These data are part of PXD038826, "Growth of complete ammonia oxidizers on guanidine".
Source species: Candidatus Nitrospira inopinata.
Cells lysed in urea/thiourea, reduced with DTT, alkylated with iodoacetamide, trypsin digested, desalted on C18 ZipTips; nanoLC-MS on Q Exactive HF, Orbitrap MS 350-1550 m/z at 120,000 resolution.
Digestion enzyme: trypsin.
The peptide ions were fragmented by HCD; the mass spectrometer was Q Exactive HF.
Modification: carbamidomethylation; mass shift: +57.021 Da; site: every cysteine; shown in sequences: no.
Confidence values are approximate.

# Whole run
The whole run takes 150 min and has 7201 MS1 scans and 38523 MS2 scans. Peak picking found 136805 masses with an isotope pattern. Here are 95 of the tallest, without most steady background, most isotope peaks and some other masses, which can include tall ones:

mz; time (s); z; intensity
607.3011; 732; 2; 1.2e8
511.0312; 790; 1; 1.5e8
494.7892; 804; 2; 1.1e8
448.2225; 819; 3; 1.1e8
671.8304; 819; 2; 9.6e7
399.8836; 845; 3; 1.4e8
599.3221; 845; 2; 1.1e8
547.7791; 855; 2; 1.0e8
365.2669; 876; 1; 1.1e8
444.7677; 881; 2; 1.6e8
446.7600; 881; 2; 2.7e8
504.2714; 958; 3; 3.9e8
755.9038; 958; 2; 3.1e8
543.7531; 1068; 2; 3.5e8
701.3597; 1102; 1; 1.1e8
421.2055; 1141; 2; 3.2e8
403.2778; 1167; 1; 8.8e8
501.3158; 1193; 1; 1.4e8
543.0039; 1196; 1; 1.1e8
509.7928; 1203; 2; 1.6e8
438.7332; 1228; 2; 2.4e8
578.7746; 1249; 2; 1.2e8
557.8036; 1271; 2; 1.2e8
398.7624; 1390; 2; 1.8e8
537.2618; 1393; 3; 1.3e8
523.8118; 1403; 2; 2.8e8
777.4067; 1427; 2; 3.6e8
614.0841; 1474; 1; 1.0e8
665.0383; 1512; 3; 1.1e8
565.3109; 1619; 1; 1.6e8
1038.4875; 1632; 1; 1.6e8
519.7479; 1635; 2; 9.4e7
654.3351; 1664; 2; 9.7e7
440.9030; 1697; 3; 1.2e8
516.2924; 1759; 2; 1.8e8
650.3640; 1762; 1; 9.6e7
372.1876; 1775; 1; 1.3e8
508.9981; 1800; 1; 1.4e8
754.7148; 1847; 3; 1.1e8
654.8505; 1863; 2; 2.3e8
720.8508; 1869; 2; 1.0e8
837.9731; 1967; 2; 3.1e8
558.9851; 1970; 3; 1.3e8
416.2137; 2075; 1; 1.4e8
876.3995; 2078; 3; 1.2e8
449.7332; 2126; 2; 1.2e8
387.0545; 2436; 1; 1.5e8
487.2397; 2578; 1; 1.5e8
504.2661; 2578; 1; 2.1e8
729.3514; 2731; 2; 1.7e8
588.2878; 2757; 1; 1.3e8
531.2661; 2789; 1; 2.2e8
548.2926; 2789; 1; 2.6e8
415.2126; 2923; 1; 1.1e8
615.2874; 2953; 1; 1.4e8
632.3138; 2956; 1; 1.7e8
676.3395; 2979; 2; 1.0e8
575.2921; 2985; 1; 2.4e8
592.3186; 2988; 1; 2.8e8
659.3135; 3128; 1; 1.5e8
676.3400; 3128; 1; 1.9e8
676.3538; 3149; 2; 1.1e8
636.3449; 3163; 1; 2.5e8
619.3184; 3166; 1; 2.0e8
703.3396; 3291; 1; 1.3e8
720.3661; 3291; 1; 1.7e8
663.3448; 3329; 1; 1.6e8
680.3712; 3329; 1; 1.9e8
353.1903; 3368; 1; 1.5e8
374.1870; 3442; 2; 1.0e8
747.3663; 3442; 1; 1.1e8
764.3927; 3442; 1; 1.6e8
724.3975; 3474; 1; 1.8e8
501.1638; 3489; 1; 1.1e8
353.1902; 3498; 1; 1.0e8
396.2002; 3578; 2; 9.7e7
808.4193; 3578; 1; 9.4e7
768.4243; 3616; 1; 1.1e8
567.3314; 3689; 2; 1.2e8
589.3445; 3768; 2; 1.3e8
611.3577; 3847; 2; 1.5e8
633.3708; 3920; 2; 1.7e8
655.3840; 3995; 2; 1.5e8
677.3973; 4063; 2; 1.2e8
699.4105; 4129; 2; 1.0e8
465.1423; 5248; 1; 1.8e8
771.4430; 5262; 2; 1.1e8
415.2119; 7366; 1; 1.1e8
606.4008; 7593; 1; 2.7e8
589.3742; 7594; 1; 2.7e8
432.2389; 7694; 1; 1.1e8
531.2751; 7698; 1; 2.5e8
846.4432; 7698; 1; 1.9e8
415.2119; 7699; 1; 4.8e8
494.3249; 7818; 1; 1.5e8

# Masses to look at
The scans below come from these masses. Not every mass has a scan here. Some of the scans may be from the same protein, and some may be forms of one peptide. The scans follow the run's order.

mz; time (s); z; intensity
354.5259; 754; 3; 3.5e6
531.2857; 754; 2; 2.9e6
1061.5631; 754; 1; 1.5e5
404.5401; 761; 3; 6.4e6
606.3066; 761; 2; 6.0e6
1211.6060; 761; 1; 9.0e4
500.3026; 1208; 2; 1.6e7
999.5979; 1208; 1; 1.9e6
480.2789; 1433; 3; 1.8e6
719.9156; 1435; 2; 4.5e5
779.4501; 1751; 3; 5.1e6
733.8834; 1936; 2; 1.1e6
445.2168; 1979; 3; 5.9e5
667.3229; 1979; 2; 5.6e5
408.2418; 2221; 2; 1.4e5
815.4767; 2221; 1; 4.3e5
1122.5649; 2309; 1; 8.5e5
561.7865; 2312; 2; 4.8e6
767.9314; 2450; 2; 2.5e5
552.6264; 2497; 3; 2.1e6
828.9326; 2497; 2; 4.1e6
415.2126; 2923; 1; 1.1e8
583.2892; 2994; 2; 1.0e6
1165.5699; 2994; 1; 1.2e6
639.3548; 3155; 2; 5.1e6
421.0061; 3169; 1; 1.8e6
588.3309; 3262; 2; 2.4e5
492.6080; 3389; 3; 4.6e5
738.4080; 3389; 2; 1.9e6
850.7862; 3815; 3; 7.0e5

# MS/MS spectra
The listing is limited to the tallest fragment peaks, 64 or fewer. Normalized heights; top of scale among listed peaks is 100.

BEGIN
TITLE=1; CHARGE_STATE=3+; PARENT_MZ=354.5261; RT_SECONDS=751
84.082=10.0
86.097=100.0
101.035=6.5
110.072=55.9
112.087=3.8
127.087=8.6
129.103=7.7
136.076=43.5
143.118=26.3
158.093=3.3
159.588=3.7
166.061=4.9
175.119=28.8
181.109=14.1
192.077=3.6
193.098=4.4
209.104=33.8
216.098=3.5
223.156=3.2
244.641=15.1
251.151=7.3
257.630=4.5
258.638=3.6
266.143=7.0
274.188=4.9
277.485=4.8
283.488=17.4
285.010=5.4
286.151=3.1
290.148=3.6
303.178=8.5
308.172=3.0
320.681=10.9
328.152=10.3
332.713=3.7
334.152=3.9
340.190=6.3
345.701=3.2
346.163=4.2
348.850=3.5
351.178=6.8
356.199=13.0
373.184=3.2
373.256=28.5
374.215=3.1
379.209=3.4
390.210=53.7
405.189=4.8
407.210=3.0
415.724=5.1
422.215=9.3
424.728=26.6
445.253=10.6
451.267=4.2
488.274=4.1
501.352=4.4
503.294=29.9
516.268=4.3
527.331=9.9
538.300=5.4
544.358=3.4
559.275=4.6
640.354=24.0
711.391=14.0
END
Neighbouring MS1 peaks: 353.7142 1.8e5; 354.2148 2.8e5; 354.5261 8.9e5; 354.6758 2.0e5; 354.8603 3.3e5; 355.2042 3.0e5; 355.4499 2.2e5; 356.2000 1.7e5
Best match: [Carbamyl]-GLHAHLSQR (prob. 85%)
From: 3-dehydroquinate dehydratase (aroQ, A0A0S4KWZ7, Candidatus Nitrospira)
Interpreted peaks: 86.10 immonium L/I, 101.04 b1, 110.07 immonium H, 112.09 immonium R-NH3, 158.09 y1-NH3, 175.12 y1, 181.11 internal HA-CO, 209.10 internal HA, 216.10 internal SQ, 223.16 internal LH-CO, 251.15 internal LH, 283.49 y7³⁺, 286.15 y2-NH3, 303.18 y2, 320.68 y5²⁺, 346.16 internal HAH, 348.85 precursor-NH3³⁺, 351.18 b3, 356.20 y6²⁺, 373.18 y3-NH3, 390.21 y3, 415.72 y7-H2O²⁺, 422.22 b4, 424.73 y7²⁺, 503.29 y4, 559.28 b5, 640.35 y5, 711.39 y6

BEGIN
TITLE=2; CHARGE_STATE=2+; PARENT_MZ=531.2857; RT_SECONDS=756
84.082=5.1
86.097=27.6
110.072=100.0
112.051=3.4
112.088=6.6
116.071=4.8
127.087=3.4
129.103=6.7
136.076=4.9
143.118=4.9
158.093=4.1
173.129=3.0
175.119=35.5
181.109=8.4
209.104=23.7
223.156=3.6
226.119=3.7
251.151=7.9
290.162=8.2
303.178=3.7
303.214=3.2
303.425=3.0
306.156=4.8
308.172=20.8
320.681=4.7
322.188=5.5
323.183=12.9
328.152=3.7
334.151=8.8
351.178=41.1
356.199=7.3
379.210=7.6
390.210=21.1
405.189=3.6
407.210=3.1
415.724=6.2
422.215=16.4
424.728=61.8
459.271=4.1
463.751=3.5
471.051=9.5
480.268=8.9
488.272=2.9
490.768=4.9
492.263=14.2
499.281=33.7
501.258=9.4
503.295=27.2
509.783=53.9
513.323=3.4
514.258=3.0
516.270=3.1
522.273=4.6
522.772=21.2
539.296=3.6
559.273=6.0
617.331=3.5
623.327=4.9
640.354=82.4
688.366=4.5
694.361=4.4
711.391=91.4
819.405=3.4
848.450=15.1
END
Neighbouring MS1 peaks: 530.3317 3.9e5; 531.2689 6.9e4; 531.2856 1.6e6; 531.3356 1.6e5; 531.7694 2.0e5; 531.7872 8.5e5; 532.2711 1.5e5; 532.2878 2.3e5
Same neutral mass as scan 1, at another charge and at about the same time. Recurring here: scan 1's y2, y3, y4, y5, y5²⁺, y6, y6²⁺ and y7²⁺.
Best match: [Carbamyl]-GLHAHLSQR (prob. 85%)
From: 3-dehydroquinate dehydratase (aroQ, A0A0S4KWZ7, Candidatus Nitrospira)
Interpreted peaks: 86.10 immonium L/I, 110.07 immonium H, 112.09 immonium R-NH3, 158.09 y1-NH3, 175.12 y1, 181.11 internal HA-CO, 209.10 internal HA, 223.16 internal LH-CO, 251.15 internal LH, 303.18 y2, 320.68 y5²⁺, 322.19 internal LHA, 323.18 a3, 351.18 b3, 356.20 y6²⁺, 390.21 y3, 415.72 y7-H2O²⁺, 422.22 b4, 424.73 y7²⁺, 503.30 y4, 522.77 precursor-NH3²⁺, 559.27 b5, 623.33 y5-NH3, 640.35 y5, 694.36 y6-NH3, 711.39 y6, 848.45 y7

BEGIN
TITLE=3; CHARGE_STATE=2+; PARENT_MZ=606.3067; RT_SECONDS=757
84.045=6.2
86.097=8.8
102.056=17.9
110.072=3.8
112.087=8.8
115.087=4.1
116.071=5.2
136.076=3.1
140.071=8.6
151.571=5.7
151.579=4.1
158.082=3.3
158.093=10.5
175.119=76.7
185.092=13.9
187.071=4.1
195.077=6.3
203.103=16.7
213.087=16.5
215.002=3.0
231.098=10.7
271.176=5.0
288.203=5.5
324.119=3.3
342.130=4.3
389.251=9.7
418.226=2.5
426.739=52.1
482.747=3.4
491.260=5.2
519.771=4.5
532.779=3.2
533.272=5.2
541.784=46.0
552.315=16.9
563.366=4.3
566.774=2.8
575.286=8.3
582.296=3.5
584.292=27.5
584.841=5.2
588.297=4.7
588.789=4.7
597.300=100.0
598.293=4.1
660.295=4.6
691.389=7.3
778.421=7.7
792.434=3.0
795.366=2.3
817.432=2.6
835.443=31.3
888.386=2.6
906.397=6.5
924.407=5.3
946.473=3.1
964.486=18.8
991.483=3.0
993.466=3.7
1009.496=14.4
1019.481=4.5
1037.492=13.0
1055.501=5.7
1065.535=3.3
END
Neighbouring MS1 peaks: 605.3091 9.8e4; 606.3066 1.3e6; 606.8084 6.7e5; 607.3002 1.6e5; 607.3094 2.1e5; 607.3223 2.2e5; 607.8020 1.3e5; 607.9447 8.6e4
Best match: ETEGSRYTLR (prob. 99%)
From: Chlorite dismutase (cld, A0A0S4KKY5, Candidatus Nitrospira)
Interpreted peaks: 84.05 immonium E-H2O, 86.10 immonium L/I, 102.06 a1, 112.09 immonium R-NH3, 136.08 immonium Y, 158.09 y1-NH3, 175.12 y1, 187.07 internal EG, 203.10 a2, 213.09 b2-H2O, 231.10 b2, 271.18 y2-NH3, 288.20 y2, 342.13 b3-H2O, 389.25 y3, 418.23 y7-NH3²⁺, 426.74 y7²⁺, 482.75 y8-NH3²⁺, 491.26 y8²⁺, 532.78 y9-H2O²⁺, 533.27 y9-NH3²⁺, 541.78 y9²⁺, 552.32 y4, 597.30 precursor-H2O²⁺, 660.30 b6, 691.39 y5-NH3, 778.42 y6-NH3, 835.44 y7-NH3, 906.40 b8-H2O, 924.41 b8, 964.49 y8-NH3, 1009.50 a9, 1019.48 b9-H2O, 1037.49 b9, 1065.54 y9-NH3

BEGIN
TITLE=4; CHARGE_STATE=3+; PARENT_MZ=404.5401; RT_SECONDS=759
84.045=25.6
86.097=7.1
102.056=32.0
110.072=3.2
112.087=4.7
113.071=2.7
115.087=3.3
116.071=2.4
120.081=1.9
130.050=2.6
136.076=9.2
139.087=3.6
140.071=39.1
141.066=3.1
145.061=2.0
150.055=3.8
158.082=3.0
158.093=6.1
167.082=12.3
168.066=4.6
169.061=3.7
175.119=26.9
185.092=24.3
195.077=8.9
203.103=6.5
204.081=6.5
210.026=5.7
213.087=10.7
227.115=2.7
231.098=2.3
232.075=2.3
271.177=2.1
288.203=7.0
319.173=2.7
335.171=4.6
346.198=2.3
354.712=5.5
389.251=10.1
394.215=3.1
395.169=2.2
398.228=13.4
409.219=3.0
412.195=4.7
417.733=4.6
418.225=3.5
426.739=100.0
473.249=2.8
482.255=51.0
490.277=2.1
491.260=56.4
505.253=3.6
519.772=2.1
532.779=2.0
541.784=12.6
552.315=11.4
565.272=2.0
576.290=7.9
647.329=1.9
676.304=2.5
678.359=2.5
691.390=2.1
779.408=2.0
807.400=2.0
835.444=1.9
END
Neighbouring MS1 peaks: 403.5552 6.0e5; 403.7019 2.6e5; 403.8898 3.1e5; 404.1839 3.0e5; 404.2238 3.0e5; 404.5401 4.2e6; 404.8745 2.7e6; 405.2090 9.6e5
Same neutral mass as scan 3, at another charge and at about the same time. Recurring here: scan 3's b2, y1, y2, y3, y4, y7²⁺, y8²⁺ and y9²⁺.
Best match: ETEGSRYTLR (prob. 99%)
From: Chlorite dismutase (cld, A0A0S4KKY5, Candidatus Nitrospira)
Interpreted peaks: 84.05 immonium E-H2O, 86.10 immonium L/I, 102.06 a1, 112.09 immonium R-NH3, 136.08 immonium Y, 145.06 internal GS, 158.09 y1-NH3, 175.12 y1, 203.10 a2, 213.09 b2-H2O, 231.10 b2, 271.18 y2-NH3, 288.20 y2, 346.20 y5-NH3²⁺, 354.71 y5²⁺, 389.25 y3, 398.23 y6²⁺, 417.73 y7-H2O²⁺, 418.23 y7-NH3²⁺, 426.74 y7²⁺, 482.26 y8-H2O²⁺, 491.26 y8²⁺, 532.78 y9-H2O²⁺, 541.78 y9²⁺, 552.32 y4, 691.39 y5-NH3, 835.44 y7-NH3
Looks chimeric with: CAAWSGR, 2+, precursor 404.18. Ions: 232.08 b2, 319.17 y3, 505.25 y4, 576.29 y5, 647.33 y6

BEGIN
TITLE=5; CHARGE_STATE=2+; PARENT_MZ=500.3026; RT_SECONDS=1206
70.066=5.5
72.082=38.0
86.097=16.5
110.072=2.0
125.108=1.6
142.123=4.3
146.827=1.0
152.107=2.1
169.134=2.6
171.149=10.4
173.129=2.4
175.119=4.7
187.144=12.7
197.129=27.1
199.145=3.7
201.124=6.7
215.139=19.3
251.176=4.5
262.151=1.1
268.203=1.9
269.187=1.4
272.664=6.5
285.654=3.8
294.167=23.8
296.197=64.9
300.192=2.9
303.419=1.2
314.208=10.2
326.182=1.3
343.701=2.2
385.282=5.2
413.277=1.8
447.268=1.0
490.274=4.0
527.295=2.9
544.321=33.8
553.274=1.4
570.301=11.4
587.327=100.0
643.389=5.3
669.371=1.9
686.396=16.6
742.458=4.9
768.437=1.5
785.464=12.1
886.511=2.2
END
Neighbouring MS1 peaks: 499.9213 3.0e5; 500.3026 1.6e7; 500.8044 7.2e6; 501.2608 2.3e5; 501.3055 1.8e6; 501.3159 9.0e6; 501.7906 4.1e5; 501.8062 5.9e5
Best match: LTVVPGK[Carbamyl]SR (prob. 85%)
From: Chlorite dismutase (cld, A0A0S4KKY5, Candidatus Nitrospira)
Interpreted peaks: 70.07 immonium P, 72.08 immonium V, 86.10 immonium L/I, 171.15 internal VV-CO, 173.13 internal TV-CO, 175.12 y1, 187.14 a2, 197.13 b2-H2O, 199.15 internal VV, 201.12 internal TV, 215.14 b2, 262.15 y2, 285.65 y5-NH3²⁺, 294.17 y5²⁺, 296.20 b3-H2O, 300.19 internal TVV, 314.21 b3, 326.18 internal PGK[Carbamyl], 343.70 y6²⁺, 385.28 a4, 413.28 b4, 490.27 y4, 570.30 y5-NH3, 587.33 y5, 669.37 y6-NH3, 686.40 y6, 768.44 y7-NH3, 785.46 y7, 886.51 y8

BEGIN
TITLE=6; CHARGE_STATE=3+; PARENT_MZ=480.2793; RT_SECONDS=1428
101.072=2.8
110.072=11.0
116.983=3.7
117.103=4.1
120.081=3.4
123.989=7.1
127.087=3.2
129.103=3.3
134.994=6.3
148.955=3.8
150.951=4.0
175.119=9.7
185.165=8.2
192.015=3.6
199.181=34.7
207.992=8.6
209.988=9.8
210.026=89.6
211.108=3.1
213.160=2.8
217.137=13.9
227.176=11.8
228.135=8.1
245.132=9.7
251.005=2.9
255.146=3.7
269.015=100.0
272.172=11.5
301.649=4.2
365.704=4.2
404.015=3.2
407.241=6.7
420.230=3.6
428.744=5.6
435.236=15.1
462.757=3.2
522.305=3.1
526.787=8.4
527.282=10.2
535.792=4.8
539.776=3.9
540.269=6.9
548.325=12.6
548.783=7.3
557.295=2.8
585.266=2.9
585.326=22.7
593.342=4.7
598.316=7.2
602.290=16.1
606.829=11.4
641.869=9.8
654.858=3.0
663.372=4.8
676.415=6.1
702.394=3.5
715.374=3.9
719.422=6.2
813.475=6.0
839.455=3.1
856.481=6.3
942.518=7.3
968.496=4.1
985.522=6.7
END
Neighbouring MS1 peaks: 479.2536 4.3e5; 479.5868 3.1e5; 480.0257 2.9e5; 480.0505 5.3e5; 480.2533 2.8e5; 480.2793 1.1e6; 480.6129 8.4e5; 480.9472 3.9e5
Best match: ILVQEHK[Carbamyl]IYPR (prob. 90%)
From: Phosphoribosylglycinamide formyltransferase (purN, A0A0S4KT45, Candidatus Nitrospira)
Interpreted peaks: 101.07 immonium Q, 110.07 immonium H, 175.12 y1, 199.18 a2, 227.18 b2, 255.15 y2-NH3, 272.17 y2, 420.23 y6-NH3²⁺, 428.74 y6²⁺, 435.24 y3, 548.33 y4, 548.78 y8-NH3²⁺, 557.30 y8²⁺, 598.32 y9-NH3²⁺, 606.83 y9²⁺, 654.86 y10-NH3²⁺, 663.37 y10²⁺, 702.39 b6-H2O, 719.42 y5, 839.46 y6-NH3, 856.48 y6, 968.50 y7-NH3, 985.52 y7

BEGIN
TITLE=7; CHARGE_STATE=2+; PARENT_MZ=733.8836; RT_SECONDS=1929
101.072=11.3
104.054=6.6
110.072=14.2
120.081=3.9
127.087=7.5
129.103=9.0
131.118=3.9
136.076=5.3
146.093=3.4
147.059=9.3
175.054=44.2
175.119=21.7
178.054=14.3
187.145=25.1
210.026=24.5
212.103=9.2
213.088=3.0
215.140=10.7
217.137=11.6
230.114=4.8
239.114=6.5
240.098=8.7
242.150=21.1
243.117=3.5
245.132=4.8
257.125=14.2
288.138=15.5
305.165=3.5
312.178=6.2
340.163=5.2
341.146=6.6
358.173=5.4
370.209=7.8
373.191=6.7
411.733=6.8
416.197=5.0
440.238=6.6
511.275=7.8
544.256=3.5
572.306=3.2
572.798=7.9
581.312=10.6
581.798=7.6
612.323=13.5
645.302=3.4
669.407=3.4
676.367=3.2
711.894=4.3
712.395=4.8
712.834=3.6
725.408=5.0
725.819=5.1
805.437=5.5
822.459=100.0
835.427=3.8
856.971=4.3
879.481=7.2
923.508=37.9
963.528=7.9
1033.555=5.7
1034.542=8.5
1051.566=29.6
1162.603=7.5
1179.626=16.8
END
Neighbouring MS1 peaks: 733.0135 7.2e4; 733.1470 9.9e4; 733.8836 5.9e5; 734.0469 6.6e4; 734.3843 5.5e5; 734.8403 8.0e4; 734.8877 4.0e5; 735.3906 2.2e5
Best match: [Carbamyl]-MIQQTPLTAQHR (prob. 90%)
From: Aminomethyltransferase (gcvT, A0A0S4KR72, Candidatus Nitrospira)
Interpreted peaks: 101.07 immonium Q, 104.05 immonium M, 110.07 immonium H, 147.06 a1, 175.05 b1, 175.12 y1, 187.15 internal LT-CO, 212.10 internal QT-H2O, 215.14 internal LT, 230.11 internal QT, 242.15 internal IQ, 257.13 internal QQ, 288.14 b2, 312.18 y2, 340.16 internal QQT-H2O, 358.17 internal QQT, 370.21 internal IQQ, 411.73 y7²⁺, 416.20 b3, 440.24 y3, 511.28 y4, 544.26 b4, 581.31 y10-H2O²⁺, 581.80 y10-NH3²⁺, 612.32 y5, 645.30 b5, 725.41 y6, 805.44 y7-NH3, 822.46 y7, 923.51 y8, 1033.56 y9-H2O, 1034.54 y9-NH3, 1051.57 y9, 1162.60 y10-NH3, 1179.63 y10

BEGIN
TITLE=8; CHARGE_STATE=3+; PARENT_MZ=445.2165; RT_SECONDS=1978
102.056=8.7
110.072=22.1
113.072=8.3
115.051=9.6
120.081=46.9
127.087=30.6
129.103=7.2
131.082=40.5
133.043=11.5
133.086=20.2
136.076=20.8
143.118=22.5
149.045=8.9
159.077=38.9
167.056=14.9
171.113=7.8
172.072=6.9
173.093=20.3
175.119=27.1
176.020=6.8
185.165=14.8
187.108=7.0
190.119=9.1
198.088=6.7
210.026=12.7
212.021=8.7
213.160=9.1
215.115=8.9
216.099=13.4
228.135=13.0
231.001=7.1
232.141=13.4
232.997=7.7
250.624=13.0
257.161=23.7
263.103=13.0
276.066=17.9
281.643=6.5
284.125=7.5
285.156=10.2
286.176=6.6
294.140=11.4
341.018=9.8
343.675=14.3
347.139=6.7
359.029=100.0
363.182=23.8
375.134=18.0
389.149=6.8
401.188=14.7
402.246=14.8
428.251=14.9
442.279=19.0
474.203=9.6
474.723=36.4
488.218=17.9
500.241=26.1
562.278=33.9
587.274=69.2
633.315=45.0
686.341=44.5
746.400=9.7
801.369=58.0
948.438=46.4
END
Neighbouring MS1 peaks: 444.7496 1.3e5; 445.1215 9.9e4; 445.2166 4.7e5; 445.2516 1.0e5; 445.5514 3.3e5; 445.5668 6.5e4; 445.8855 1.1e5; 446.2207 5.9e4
Best match: TGGGLFDVSHMGR (prob. 99%)
From: Aminomethyltransferase (gcvT, A0A0S4KR72, Candidatus Nitrospira)
Interpreted peaks: 110.07 immonium H, 115.05 internal GG, 120.08 immonium F, 131.08 a2, 143.12 internal GL-CO, 159.08 b2, 171.11 internal GL, 172.07 internal GGG, 175.12 y1, 187.11 internal VS, 198.09 b3-H2O, 215.12 y2-NH3, 216.10 b3, 228.14 internal GGL, 232.14 y2, 250.62 y4²⁺, 263.10 internal FD, 285.16 internal GGGL, 294.14 y5²⁺, 343.68 y6²⁺, 363.18 y3, 401.19 y7²⁺, 474.72 y8²⁺, 500.24 y4, 587.27 y5, 686.34 y6, 801.37 y7, 948.44 y8

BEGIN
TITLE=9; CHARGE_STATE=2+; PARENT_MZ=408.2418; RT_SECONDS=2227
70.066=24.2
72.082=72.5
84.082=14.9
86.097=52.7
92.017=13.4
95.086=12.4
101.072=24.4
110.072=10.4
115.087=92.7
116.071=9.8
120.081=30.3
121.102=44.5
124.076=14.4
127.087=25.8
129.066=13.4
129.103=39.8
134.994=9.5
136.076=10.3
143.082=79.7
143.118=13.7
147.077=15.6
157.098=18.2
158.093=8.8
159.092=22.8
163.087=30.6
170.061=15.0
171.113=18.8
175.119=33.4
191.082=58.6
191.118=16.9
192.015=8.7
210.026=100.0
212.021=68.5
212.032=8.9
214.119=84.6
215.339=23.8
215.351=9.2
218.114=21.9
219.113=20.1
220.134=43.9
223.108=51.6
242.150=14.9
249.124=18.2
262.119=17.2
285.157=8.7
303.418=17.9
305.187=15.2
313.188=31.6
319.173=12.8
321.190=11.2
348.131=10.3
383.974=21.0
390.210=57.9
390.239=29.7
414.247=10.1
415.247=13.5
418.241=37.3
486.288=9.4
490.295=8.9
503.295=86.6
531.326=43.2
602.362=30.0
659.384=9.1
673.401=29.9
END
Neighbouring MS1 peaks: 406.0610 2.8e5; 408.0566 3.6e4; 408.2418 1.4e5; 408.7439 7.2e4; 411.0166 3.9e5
Best match: [Carbamyl]-VAVLASGR (prob. 90%)
From: Phosphoribosylglycinamide formyltransferase (purN, A0A0S4KT45, Candidatus Nitrospira)
Interpreted peaks: 72.08 immonium V, 86.10 immonium L/I, 115.09 a1, 143.08 b1, 158.09 y1-NH3, 175.12 y1, 214.12 b2, 313.19 b3, 319.17 y3, 390.21 y4, 503.30 y5, 602.36 y6, 673.40 y7

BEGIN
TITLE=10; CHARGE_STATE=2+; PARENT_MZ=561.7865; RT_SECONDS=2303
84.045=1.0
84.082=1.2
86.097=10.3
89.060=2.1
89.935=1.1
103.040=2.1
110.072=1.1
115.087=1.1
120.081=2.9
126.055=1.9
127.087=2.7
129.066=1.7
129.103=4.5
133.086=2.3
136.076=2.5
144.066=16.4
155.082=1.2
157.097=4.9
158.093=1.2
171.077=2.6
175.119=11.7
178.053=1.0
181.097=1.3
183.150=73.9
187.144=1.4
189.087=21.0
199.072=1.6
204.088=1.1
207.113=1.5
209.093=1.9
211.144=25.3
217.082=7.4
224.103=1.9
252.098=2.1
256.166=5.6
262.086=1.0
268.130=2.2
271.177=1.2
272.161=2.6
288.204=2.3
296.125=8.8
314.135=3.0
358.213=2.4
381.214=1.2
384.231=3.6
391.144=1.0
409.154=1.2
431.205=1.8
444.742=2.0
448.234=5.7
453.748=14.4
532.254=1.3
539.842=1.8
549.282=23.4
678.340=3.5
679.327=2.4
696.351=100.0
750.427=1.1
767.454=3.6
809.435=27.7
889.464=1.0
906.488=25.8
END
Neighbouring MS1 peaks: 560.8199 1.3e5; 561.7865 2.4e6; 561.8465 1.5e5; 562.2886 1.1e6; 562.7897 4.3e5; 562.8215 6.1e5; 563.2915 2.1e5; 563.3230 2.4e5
Best match: DTPIFTCIR (prob. 99%)
From: Chlorite dismutase (cld, A0A0S4KKY5, Candidatus Nitrospira)
Interpreted peaks: 86.10 immonium L/I, 120.08 immonium F, 158.09 y1-NH3, 175.12 y1, 183.15 internal PI-CO, 189.09 a2, 199.07 b2-H2O, 211.14 internal PI, 217.08 b2, 262.09 internal TC, 271.18 y2-NH3, 288.20 y2, 296.13 b3-H2O, 314.14 b3, 358.21 internal PIF, 391.14 internal FTC-H2O, 409.15 internal FTC, 431.21 y3-NH3, 444.74 y7-H2O²⁺, 448.23 y3, 453.75 y7²⁺, 532.25 y4-NH3, 549.28 y4, 678.34 y5-H2O, 679.33 y5-NH3, 696.35 y5, 809.44 y6, 889.46 y7-NH3, 906.49 y7

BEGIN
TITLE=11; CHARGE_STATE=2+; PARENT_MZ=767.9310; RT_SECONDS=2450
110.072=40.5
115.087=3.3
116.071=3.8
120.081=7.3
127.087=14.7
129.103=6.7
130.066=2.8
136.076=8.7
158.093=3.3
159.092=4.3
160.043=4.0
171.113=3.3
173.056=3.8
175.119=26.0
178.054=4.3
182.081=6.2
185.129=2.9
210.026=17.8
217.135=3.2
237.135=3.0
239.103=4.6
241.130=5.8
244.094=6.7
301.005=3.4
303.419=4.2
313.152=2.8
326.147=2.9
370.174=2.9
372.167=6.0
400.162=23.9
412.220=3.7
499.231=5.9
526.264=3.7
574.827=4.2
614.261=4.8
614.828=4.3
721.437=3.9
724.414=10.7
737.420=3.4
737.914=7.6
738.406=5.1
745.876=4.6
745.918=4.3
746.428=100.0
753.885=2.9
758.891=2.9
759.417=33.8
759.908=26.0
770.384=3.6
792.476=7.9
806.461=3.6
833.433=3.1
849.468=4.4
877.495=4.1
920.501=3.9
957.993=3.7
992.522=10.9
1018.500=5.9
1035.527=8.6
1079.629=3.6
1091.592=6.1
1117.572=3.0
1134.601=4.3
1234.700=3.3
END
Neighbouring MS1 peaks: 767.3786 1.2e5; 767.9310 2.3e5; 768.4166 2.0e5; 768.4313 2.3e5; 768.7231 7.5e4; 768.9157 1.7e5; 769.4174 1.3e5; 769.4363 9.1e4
Best match: TREWFLLTK[Carbamyl]AAR (prob. 40%)
From: Chlorite dismutase (cld, A0A0S4KKY5, Candidatus Nitrospira), if the peptide is right
Interpreted peaks: 120.08 immonium F, 158.09 y1-NH3, 159.09 immonium W, 175.12 y1, 241.13 b2-NH3, 370.17 b3-NH3, 574.83 y9²⁺, 759.42 precursor-NH3²⁺, 833.43 b6

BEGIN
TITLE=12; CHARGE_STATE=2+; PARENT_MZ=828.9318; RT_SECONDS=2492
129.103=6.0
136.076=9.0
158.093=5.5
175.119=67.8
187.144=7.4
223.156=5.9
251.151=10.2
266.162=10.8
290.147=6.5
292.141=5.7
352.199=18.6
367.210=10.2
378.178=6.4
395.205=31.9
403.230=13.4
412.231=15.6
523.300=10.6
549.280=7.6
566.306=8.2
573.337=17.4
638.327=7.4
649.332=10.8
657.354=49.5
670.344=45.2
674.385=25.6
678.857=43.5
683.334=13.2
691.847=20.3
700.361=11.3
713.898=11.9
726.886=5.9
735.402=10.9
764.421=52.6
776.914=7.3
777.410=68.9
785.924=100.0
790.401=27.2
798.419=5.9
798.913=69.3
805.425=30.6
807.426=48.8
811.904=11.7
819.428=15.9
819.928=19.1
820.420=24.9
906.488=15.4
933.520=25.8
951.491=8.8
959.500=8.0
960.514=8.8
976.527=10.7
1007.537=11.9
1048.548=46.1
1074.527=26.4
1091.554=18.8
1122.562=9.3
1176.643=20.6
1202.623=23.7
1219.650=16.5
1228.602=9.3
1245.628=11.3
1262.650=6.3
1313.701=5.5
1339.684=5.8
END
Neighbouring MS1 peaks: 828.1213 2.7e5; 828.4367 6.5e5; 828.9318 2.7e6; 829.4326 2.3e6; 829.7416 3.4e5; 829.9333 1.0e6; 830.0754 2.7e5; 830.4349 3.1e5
Best match: YTLRDTPIFTCIR picked at isotope +1 (prob. 75%)
From: Chlorite dismutase (cld, A0A0S4KKY5, Candidatus Nitrospira), if the peptide is right
Interpreted peaks: 136.08 immonium Y, 158.09 y1-NH3, 175.12 y1, 549.28 y4, 649.33 b5, 819.43 precursor-H2O²⁺, 819.93 precursor-NH3²⁺, 906.49 y7, 960.51 b8, 1007.54 y8, 1122.56 y9

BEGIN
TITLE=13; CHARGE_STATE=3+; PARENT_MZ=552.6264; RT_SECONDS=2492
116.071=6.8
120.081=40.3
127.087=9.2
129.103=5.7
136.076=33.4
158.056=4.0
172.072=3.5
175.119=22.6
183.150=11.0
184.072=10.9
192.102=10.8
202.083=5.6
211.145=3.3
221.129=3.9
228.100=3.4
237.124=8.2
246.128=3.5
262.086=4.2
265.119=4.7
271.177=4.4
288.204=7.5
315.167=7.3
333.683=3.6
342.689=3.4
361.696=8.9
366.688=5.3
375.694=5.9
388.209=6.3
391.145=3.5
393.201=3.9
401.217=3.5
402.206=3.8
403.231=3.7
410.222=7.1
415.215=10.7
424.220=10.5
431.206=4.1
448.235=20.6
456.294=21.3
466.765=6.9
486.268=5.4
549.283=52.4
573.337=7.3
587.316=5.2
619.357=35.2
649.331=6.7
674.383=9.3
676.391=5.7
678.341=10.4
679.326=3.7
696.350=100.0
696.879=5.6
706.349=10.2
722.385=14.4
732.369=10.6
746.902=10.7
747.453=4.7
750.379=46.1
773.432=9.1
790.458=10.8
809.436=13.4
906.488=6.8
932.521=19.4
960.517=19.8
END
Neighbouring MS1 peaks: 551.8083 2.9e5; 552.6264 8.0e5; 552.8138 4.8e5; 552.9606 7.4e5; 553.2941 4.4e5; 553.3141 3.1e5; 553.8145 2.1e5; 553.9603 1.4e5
Relative to scan 10, this peptide measures about 533.30 Da heavier. Recurring here: that scan's y1, y2, y3, y4, y5, y6 and y7. Moved by the same mass: that scan's b2 to 750.38 (b6 here).
Best match: YTLRDTPIFTCIR (prob. 99%)
From: Chlorite dismutase (cld, A0A0S4KKY5, Candidatus Nitrospira)
Interpreted peaks: 120.08 immonium F, 136.08 immonium Y, 175.12 y1, 183.15 internal PI-CO, 211.15 internal PI, 237.12 a2, 262.09 internal TC, 265.12 b2, 271.18 y2-NH3, 288.20 y2, 366.69 b6-H2O²⁺, 375.69 b6²⁺, 415.22 b7-H2O²⁺, 424.22 b7²⁺, 431.21 y3-NH3, 448.24 y3, 486.27 internal TLRD, 549.28 y4, 649.33 b5, 678.34 y5-H2O, 679.33 y5-NH3, 696.35 y5, 722.39 a6, 732.37 b6-H2O, 746.90 y12²⁺, 750.38 b6, 809.44 y6, 906.49 y7, 932.52 a8, 960.52 b8

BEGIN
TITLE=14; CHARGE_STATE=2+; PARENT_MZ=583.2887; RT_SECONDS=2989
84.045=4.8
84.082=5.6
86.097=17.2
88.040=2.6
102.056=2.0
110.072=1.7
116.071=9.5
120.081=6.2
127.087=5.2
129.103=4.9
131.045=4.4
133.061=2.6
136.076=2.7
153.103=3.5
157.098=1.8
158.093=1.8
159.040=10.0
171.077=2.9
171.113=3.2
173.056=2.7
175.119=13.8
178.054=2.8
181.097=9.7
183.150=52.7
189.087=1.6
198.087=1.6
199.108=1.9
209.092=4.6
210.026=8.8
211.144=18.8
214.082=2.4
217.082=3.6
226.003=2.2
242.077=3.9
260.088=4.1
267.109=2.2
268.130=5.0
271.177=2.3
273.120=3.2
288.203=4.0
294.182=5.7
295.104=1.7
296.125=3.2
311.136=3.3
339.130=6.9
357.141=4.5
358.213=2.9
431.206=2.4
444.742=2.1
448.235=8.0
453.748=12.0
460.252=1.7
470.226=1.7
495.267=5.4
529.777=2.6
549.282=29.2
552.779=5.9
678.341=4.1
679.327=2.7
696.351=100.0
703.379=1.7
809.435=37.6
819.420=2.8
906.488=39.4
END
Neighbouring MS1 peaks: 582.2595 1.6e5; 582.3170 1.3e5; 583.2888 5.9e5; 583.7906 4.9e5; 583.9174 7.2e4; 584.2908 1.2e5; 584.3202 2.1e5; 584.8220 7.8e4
Compared with scan 10, this peptide measures about 43.00 Da heavier. Shared peaks include that scan's y1, y2, y3, y4, y5, y6, y7 and y7²⁺. Moved by the same mass: scan 10's b2 to 260.09, b3 to 357.14.
Best match: [Carbamyl]-DTPIFTCIR (prob. 90%)
From: Chlorite dismutase (cld, A0A0S4KKY5, Candidatus Nitrospira)
Interpreted peaks: 86.10 immonium L/I, 88.04 immonium D, 120.08 immonium F, 131.05 a1, 158.09 y1-NH3, 159.04 b1, 171.11 internal TP-CO, 175.12 y1, 181.10 internal TP-H2O, 183.15 internal PI-CO, 199.11 internal TP, 211.14 internal PI, 242.08 b2-H2O, 260.09 b2, 271.18 y2-NH3, 288.20 y2, 339.13 b3-H2O, 357.14 b3, 358.21 internal PIF, 431.21 y3-NH3, 444.74 y7-H2O²⁺, 448.24 y3, 453.75 y7²⁺, 470.23 b4, 495.27 y8-H2O²⁺, 549.28 y4, 678.34 y5-H2O, 679.33 y5-NH3, 696.35 y5, 809.44 y6, 906.49 y7

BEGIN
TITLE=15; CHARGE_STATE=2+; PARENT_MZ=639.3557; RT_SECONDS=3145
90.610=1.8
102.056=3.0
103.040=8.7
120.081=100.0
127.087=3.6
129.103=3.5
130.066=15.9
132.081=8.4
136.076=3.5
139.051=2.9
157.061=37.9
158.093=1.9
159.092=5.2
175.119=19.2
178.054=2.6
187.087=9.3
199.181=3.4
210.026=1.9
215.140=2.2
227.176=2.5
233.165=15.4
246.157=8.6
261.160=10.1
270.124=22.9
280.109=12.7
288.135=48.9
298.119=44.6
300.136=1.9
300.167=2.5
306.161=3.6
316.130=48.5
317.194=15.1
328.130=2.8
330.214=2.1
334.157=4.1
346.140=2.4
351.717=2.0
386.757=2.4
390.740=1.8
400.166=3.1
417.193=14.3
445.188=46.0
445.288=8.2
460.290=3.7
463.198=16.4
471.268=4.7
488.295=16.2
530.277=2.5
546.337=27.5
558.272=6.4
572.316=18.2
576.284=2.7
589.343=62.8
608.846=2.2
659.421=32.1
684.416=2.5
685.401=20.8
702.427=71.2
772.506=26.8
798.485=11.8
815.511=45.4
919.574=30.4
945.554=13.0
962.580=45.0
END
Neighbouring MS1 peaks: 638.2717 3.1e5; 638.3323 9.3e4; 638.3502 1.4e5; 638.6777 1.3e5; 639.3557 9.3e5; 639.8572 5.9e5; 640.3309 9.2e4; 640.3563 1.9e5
Best match: EWFLLTK[Carbamyl]AAR (prob. 90%)
From: Chlorite dismutase (cld, A0A0S4KKY5, Candidatus Nitrospira)
Interpreted peaks: 102.06 a1, 120.08 immonium F, 158.09 y1-NH3, 159.09 immonium W, 175.12 y1, 199.18 internal LL-CO, 215.14 internal LT, 227.18 internal LL, 233.17 internal FL-CO, 246.16 y2, 261.16 internal FL, 288.14 a2, 298.12 b2-H2O, 300.17 y3-NH3, 306.16 internal WF-CO, 316.13 b2, 317.19 y3, 334.16 internal WF, 351.72 y6²⁺, 445.19 b3-H2O, 463.20 b3, 471.27 y4-NH3, 488.30 y4, 558.27 b4-H2O, 572.32 y5-NH3, 576.28 b4, 589.34 y5, 684.42 y6-H2O, 685.40 y6-NH3, 702.43 y6, 798.49 y7-NH3, 815.51 y7, 945.55 y8-NH3, 962.58 y8

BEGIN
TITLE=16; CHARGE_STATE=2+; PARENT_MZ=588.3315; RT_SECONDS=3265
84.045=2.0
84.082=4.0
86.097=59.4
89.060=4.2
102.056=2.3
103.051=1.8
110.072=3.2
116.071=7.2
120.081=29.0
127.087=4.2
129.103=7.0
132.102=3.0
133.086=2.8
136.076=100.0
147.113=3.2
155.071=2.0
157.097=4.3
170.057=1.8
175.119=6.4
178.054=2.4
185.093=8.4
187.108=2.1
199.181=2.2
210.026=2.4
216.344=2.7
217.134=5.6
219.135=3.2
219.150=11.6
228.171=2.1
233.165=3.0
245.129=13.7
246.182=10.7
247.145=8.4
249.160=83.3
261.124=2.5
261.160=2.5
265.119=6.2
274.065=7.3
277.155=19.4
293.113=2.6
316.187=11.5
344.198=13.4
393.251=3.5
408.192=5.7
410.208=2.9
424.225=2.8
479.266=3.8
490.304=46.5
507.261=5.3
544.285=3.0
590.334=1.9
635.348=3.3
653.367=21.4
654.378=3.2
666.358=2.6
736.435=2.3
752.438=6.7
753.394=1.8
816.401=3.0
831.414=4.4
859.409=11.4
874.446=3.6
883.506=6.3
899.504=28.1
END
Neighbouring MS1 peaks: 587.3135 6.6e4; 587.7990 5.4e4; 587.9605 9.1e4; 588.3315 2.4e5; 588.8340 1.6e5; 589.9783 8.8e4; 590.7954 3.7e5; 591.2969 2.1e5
Best match: YIFVYPFVK (prob. 99%)
From: Chlorite dismutase (cld, A0A0S4KKY5, Candidatus Nitrospira)
Interpreted peaks: 84.08 immonium K-NH3, 86.10 immonium L/I, 120.08 immonium F, 129.10 y1-H2O, 136.08 immonium Y, 147.11 y1, 217.13 internal PF-CO, 219.15 internal FV-CO, 228.17 y2-H2O, 233.17 internal IF-CO, 245.13 internal PF, 246.18 y2, 247.15 internal FV, 249.16 a2, 261.12 internal YP, 261.16 internal IF, 277.16 b2, 344.20 internal PFV, 393.25 y3, 408.19 internal YPF, 410.21 internal FVY, 424.23 b3, 490.30 y4, 507.26 internal FVYP, 653.37 y5, 752.44 y6, 899.50 y7

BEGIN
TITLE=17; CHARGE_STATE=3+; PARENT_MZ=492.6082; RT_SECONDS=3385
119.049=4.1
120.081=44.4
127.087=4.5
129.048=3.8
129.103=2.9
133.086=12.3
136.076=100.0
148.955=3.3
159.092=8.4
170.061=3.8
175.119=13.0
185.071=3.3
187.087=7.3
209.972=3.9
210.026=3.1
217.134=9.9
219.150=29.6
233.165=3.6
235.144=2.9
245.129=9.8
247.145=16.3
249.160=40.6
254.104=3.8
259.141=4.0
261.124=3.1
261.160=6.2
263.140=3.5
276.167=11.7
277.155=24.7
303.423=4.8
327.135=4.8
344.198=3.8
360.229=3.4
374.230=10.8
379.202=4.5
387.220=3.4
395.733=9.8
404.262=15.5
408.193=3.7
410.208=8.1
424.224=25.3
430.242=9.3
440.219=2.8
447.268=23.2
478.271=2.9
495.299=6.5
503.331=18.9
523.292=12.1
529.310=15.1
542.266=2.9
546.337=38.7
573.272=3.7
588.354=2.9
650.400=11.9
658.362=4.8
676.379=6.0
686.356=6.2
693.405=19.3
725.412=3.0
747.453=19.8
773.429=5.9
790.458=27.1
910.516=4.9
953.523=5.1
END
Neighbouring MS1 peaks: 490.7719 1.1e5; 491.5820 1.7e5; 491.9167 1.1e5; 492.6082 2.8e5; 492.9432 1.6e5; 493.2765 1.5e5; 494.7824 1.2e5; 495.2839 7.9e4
Compared with scan 16, the neutral mass is about 300.15 Da heavier. The peaks in common include that scan's b2 and b3. Moved by the same mass: scan 16's y1 to 447.27 (y3 here), y2 to 546.34 (y4 here), y3 to 693.41 (y5 here), y4 to 790.46 (y6 here), y5 to 953.52 (y7 here).
Best match: YIFVYPFVK[Carbamyl]TR (prob. 90%)
From: Chlorite dismutase (cld, A0A0S4KKY5, Candidatus Nitrospira)
Interpreted peaks: 120.08 immonium F, 136.08 immonium Y, 175.12 y1, 217.13 internal PF-CO, 219.15 internal FV-CO, 233.17 internal IF-CO, 235.14 internal VY-CO, 245.13 internal PF, 247.15 internal FV, 249.16 a2, 261.12 internal YP, 261.16 internal IF, 263.14 internal VY, 276.17 y2, 277.16 b2, 344.20 internal PFV, 360.23 internal IFV, 387.22 y6-NH3²⁺, 395.73 y6²⁺, 408.19 internal YPF, 410.21 internal FVY, 424.22 b3, 430.24 y3-NH3, 447.27 y3, 495.30 a4, 523.29 b4, 529.31 y4-NH3, 546.34 y4, 658.36 a5, 676.38 y5-NH3, 686.36 b5, 693.41 y5, 773.43 y6-NH3, 790.46 y6, 953.52 y7

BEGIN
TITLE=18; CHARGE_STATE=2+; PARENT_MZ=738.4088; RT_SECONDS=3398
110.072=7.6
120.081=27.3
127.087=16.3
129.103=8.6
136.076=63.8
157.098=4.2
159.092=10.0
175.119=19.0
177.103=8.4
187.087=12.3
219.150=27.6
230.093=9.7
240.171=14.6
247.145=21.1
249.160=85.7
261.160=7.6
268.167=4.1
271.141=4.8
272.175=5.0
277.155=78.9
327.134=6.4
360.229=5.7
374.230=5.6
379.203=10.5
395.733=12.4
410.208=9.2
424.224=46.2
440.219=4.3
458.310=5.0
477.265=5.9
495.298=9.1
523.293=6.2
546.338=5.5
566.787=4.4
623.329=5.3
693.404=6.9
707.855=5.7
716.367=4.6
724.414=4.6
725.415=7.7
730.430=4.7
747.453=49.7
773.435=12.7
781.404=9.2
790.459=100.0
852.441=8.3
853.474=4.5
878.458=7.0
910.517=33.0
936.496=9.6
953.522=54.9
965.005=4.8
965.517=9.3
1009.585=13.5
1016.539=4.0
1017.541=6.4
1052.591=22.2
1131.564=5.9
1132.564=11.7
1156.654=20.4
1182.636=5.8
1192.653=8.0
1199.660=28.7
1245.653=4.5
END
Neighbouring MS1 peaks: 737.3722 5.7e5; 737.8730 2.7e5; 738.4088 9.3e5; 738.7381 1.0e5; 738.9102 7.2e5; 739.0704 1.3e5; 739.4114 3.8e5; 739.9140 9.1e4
The same neutral mass as scan 17, in a different charge state and at about the same time. Recurring here: scan 17's b3, b4, y1, y4, y5, y6, y6²⁺ and y7.
Best match: YIFVYPFVK[Carbamyl]TR (prob. 85%)
From: Chlorite dismutase (cld, A0A0S4KKY5, Candidatus Nitrospira)
Interpreted peaks: 120.08 immonium F, 136.08 immonium Y, 175.12 y1, 219.15 internal FV-CO, 247.15 internal FV, 249.16 a2, 261.16 internal IF, 277.16 b2, 360.23 internal IFV, 395.73 y6²⁺, 410.21 internal FVY, 424.22 b3, 477.27 y7²⁺, 495.30 a4, 523.29 b4, 546.34 y4, 693.40 y5, 773.44 y6-NH3, 790.46 y6, 936.50 y7-NH3, 953.52 y7, 1052.59 y8, 1182.64 b9-H2O, 1199.66 y9

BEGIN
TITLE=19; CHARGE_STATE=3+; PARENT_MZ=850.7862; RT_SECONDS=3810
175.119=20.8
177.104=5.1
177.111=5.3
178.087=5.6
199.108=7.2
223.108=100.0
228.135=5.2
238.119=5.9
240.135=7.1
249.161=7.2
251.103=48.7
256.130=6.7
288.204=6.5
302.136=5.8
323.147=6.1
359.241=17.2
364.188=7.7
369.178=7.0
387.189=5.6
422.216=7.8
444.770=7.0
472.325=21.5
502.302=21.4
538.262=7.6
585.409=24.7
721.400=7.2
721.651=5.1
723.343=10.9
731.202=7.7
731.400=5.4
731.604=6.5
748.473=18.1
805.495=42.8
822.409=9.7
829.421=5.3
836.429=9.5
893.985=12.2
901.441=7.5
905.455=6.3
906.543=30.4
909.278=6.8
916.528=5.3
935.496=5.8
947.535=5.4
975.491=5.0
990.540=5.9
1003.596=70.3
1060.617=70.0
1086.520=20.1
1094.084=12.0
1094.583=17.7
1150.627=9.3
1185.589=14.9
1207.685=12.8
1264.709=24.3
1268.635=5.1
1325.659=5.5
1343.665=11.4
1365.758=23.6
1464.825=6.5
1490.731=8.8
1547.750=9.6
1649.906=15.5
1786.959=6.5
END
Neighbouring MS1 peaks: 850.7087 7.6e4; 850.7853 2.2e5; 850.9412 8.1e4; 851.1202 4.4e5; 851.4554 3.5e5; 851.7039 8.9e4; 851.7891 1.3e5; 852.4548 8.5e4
Best match: SYISDVVHGQVTGFGPTGYLLALR (prob. 99%)
From: 3-dehydroquinate dehydratase (aroQ, A0A0S4KWZ7, Candidatus Nitrospira)
Interpreted peaks: 175.12 y1, 199.11 internal PT, 223.11 a2, 228.14 internal QV, 238.12 internal GPT-H2O, 251.10 b2, 256.13 internal GPT, 288.20 y2, 302.14 internal SDV, 323.15 internal HGQ, 359.24 y3, 364.19 b3, 422.22 internal VHGQ, 444.77 y8-H2O²⁺, 472.33 y4, 502.30 y9²⁺, 585.41 y5, 748.47 y6, 805.50 y7, 893.99 y17²⁺, 901.44 b8, 906.54 y8, 1003.60 y9, 1060.62 y10, 1086.52 b10, 1094.08 y21²⁺, 1094.58 y21²⁺ M+1, 1150.63 y22²⁺, 1185.59 b11, 1207.69 y11, 1264.71 y12, 1268.64 b12-H2O, 1325.66 b13-H2O, 1343.67 b13, 1365.76 y13, 1464.83 y14, 1490.73 b14, 1547.75 b15, 1649.91 y16, 1786.96 y17

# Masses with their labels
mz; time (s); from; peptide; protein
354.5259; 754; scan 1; [Carbamyl]-GLHAHLSQR; aroQ
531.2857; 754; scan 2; [Carbamyl]-GLHAHLSQR; aroQ
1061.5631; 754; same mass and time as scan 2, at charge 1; [Carbamyl]-GLHAHLSQR; aroQ
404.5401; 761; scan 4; ETEGSRYTLR; cld
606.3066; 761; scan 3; ETEGSRYTLR; cld
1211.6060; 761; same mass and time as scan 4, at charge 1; ETEGSRYTLR; cld
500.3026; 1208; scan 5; LTVVPGK[Carbamyl]SR; cld
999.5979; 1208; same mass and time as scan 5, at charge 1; LTVVPGK[Carbamyl]SR; cld
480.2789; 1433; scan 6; ILVQEHK[Carbamyl]IYPR; purN
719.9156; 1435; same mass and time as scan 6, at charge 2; ILVQEHK[Carbamyl]IYPR; purN
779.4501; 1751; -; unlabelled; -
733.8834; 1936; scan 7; [Carbamyl]-MIQQTPLTAQHR; gcvT
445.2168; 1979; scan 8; TGGGLFDVSHMGR; gcvT
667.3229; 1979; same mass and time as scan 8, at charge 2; TGGGLFDVSHMGR; gcvT
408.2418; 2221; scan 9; [Carbamyl]-VAVLASGR; purN
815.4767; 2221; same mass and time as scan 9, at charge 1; [Carbamyl]-VAVLASGR; purN
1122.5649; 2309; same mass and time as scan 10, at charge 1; DTPIFTCIR; cld
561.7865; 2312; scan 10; DTPIFTCIR; cld
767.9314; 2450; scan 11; TREWFLLTK[Carbamyl]AAR (only a guess); cld, if the peptide is right
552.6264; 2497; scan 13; YTLRDTPIFTCIR; cld
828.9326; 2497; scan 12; YTLRDTPIFTCIR picked at isotope +1 (uncertain); cld, if the peptide is right
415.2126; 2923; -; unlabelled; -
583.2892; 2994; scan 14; [Carbamyl]-DTPIFTCIR; cld
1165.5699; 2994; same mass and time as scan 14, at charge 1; [Carbamyl]-DTPIFTCIR; cld
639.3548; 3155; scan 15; EWFLLTK[Carbamyl]AAR; cld
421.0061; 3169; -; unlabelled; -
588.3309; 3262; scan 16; YIFVYPFVK; cld
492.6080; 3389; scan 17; YIFVYPFVK[Carbamyl]TR; cld
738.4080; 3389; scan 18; YIFVYPFVK[Carbamyl]TR; cld
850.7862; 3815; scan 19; SYISDVVHGQVTGFGPTGYLLALR; aroQ

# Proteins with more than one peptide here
- Scans 1, 2 and 19: 2 peptides of 3-dehydroquinate dehydratase (aroQ, A0A0S4KWZ7, Candidatus Nitrospira). These scans cover residues 114-146 of its 158 residues.
- Scans 3, 4, 5, 10, 13, 14, 15, 16, 17 and 18: 7 peptides of Chlorite dismutase (cld, A0A0S4KKY5, Candidatus Nitrospira). These scans cover residues 128-157 and 210-228 of its 240 residues. Scans 11 and 12 may belong here too.
- Scans 6 and 9: 2 peptides of Phosphoribosylglycinamide formyltransferase (purN, A0A0S4KT45, Candidatus Nitrospira). These scans cover residues 11-18 and 181-191 of its 228 residues.
- Scans 7 and 8: 2 peptides of Aminomethyltransferase (gcvT, A0A0S4KR72, Candidatus Nitrospira). These scans cover residues 1-12 and 42-54 of its 368 residues.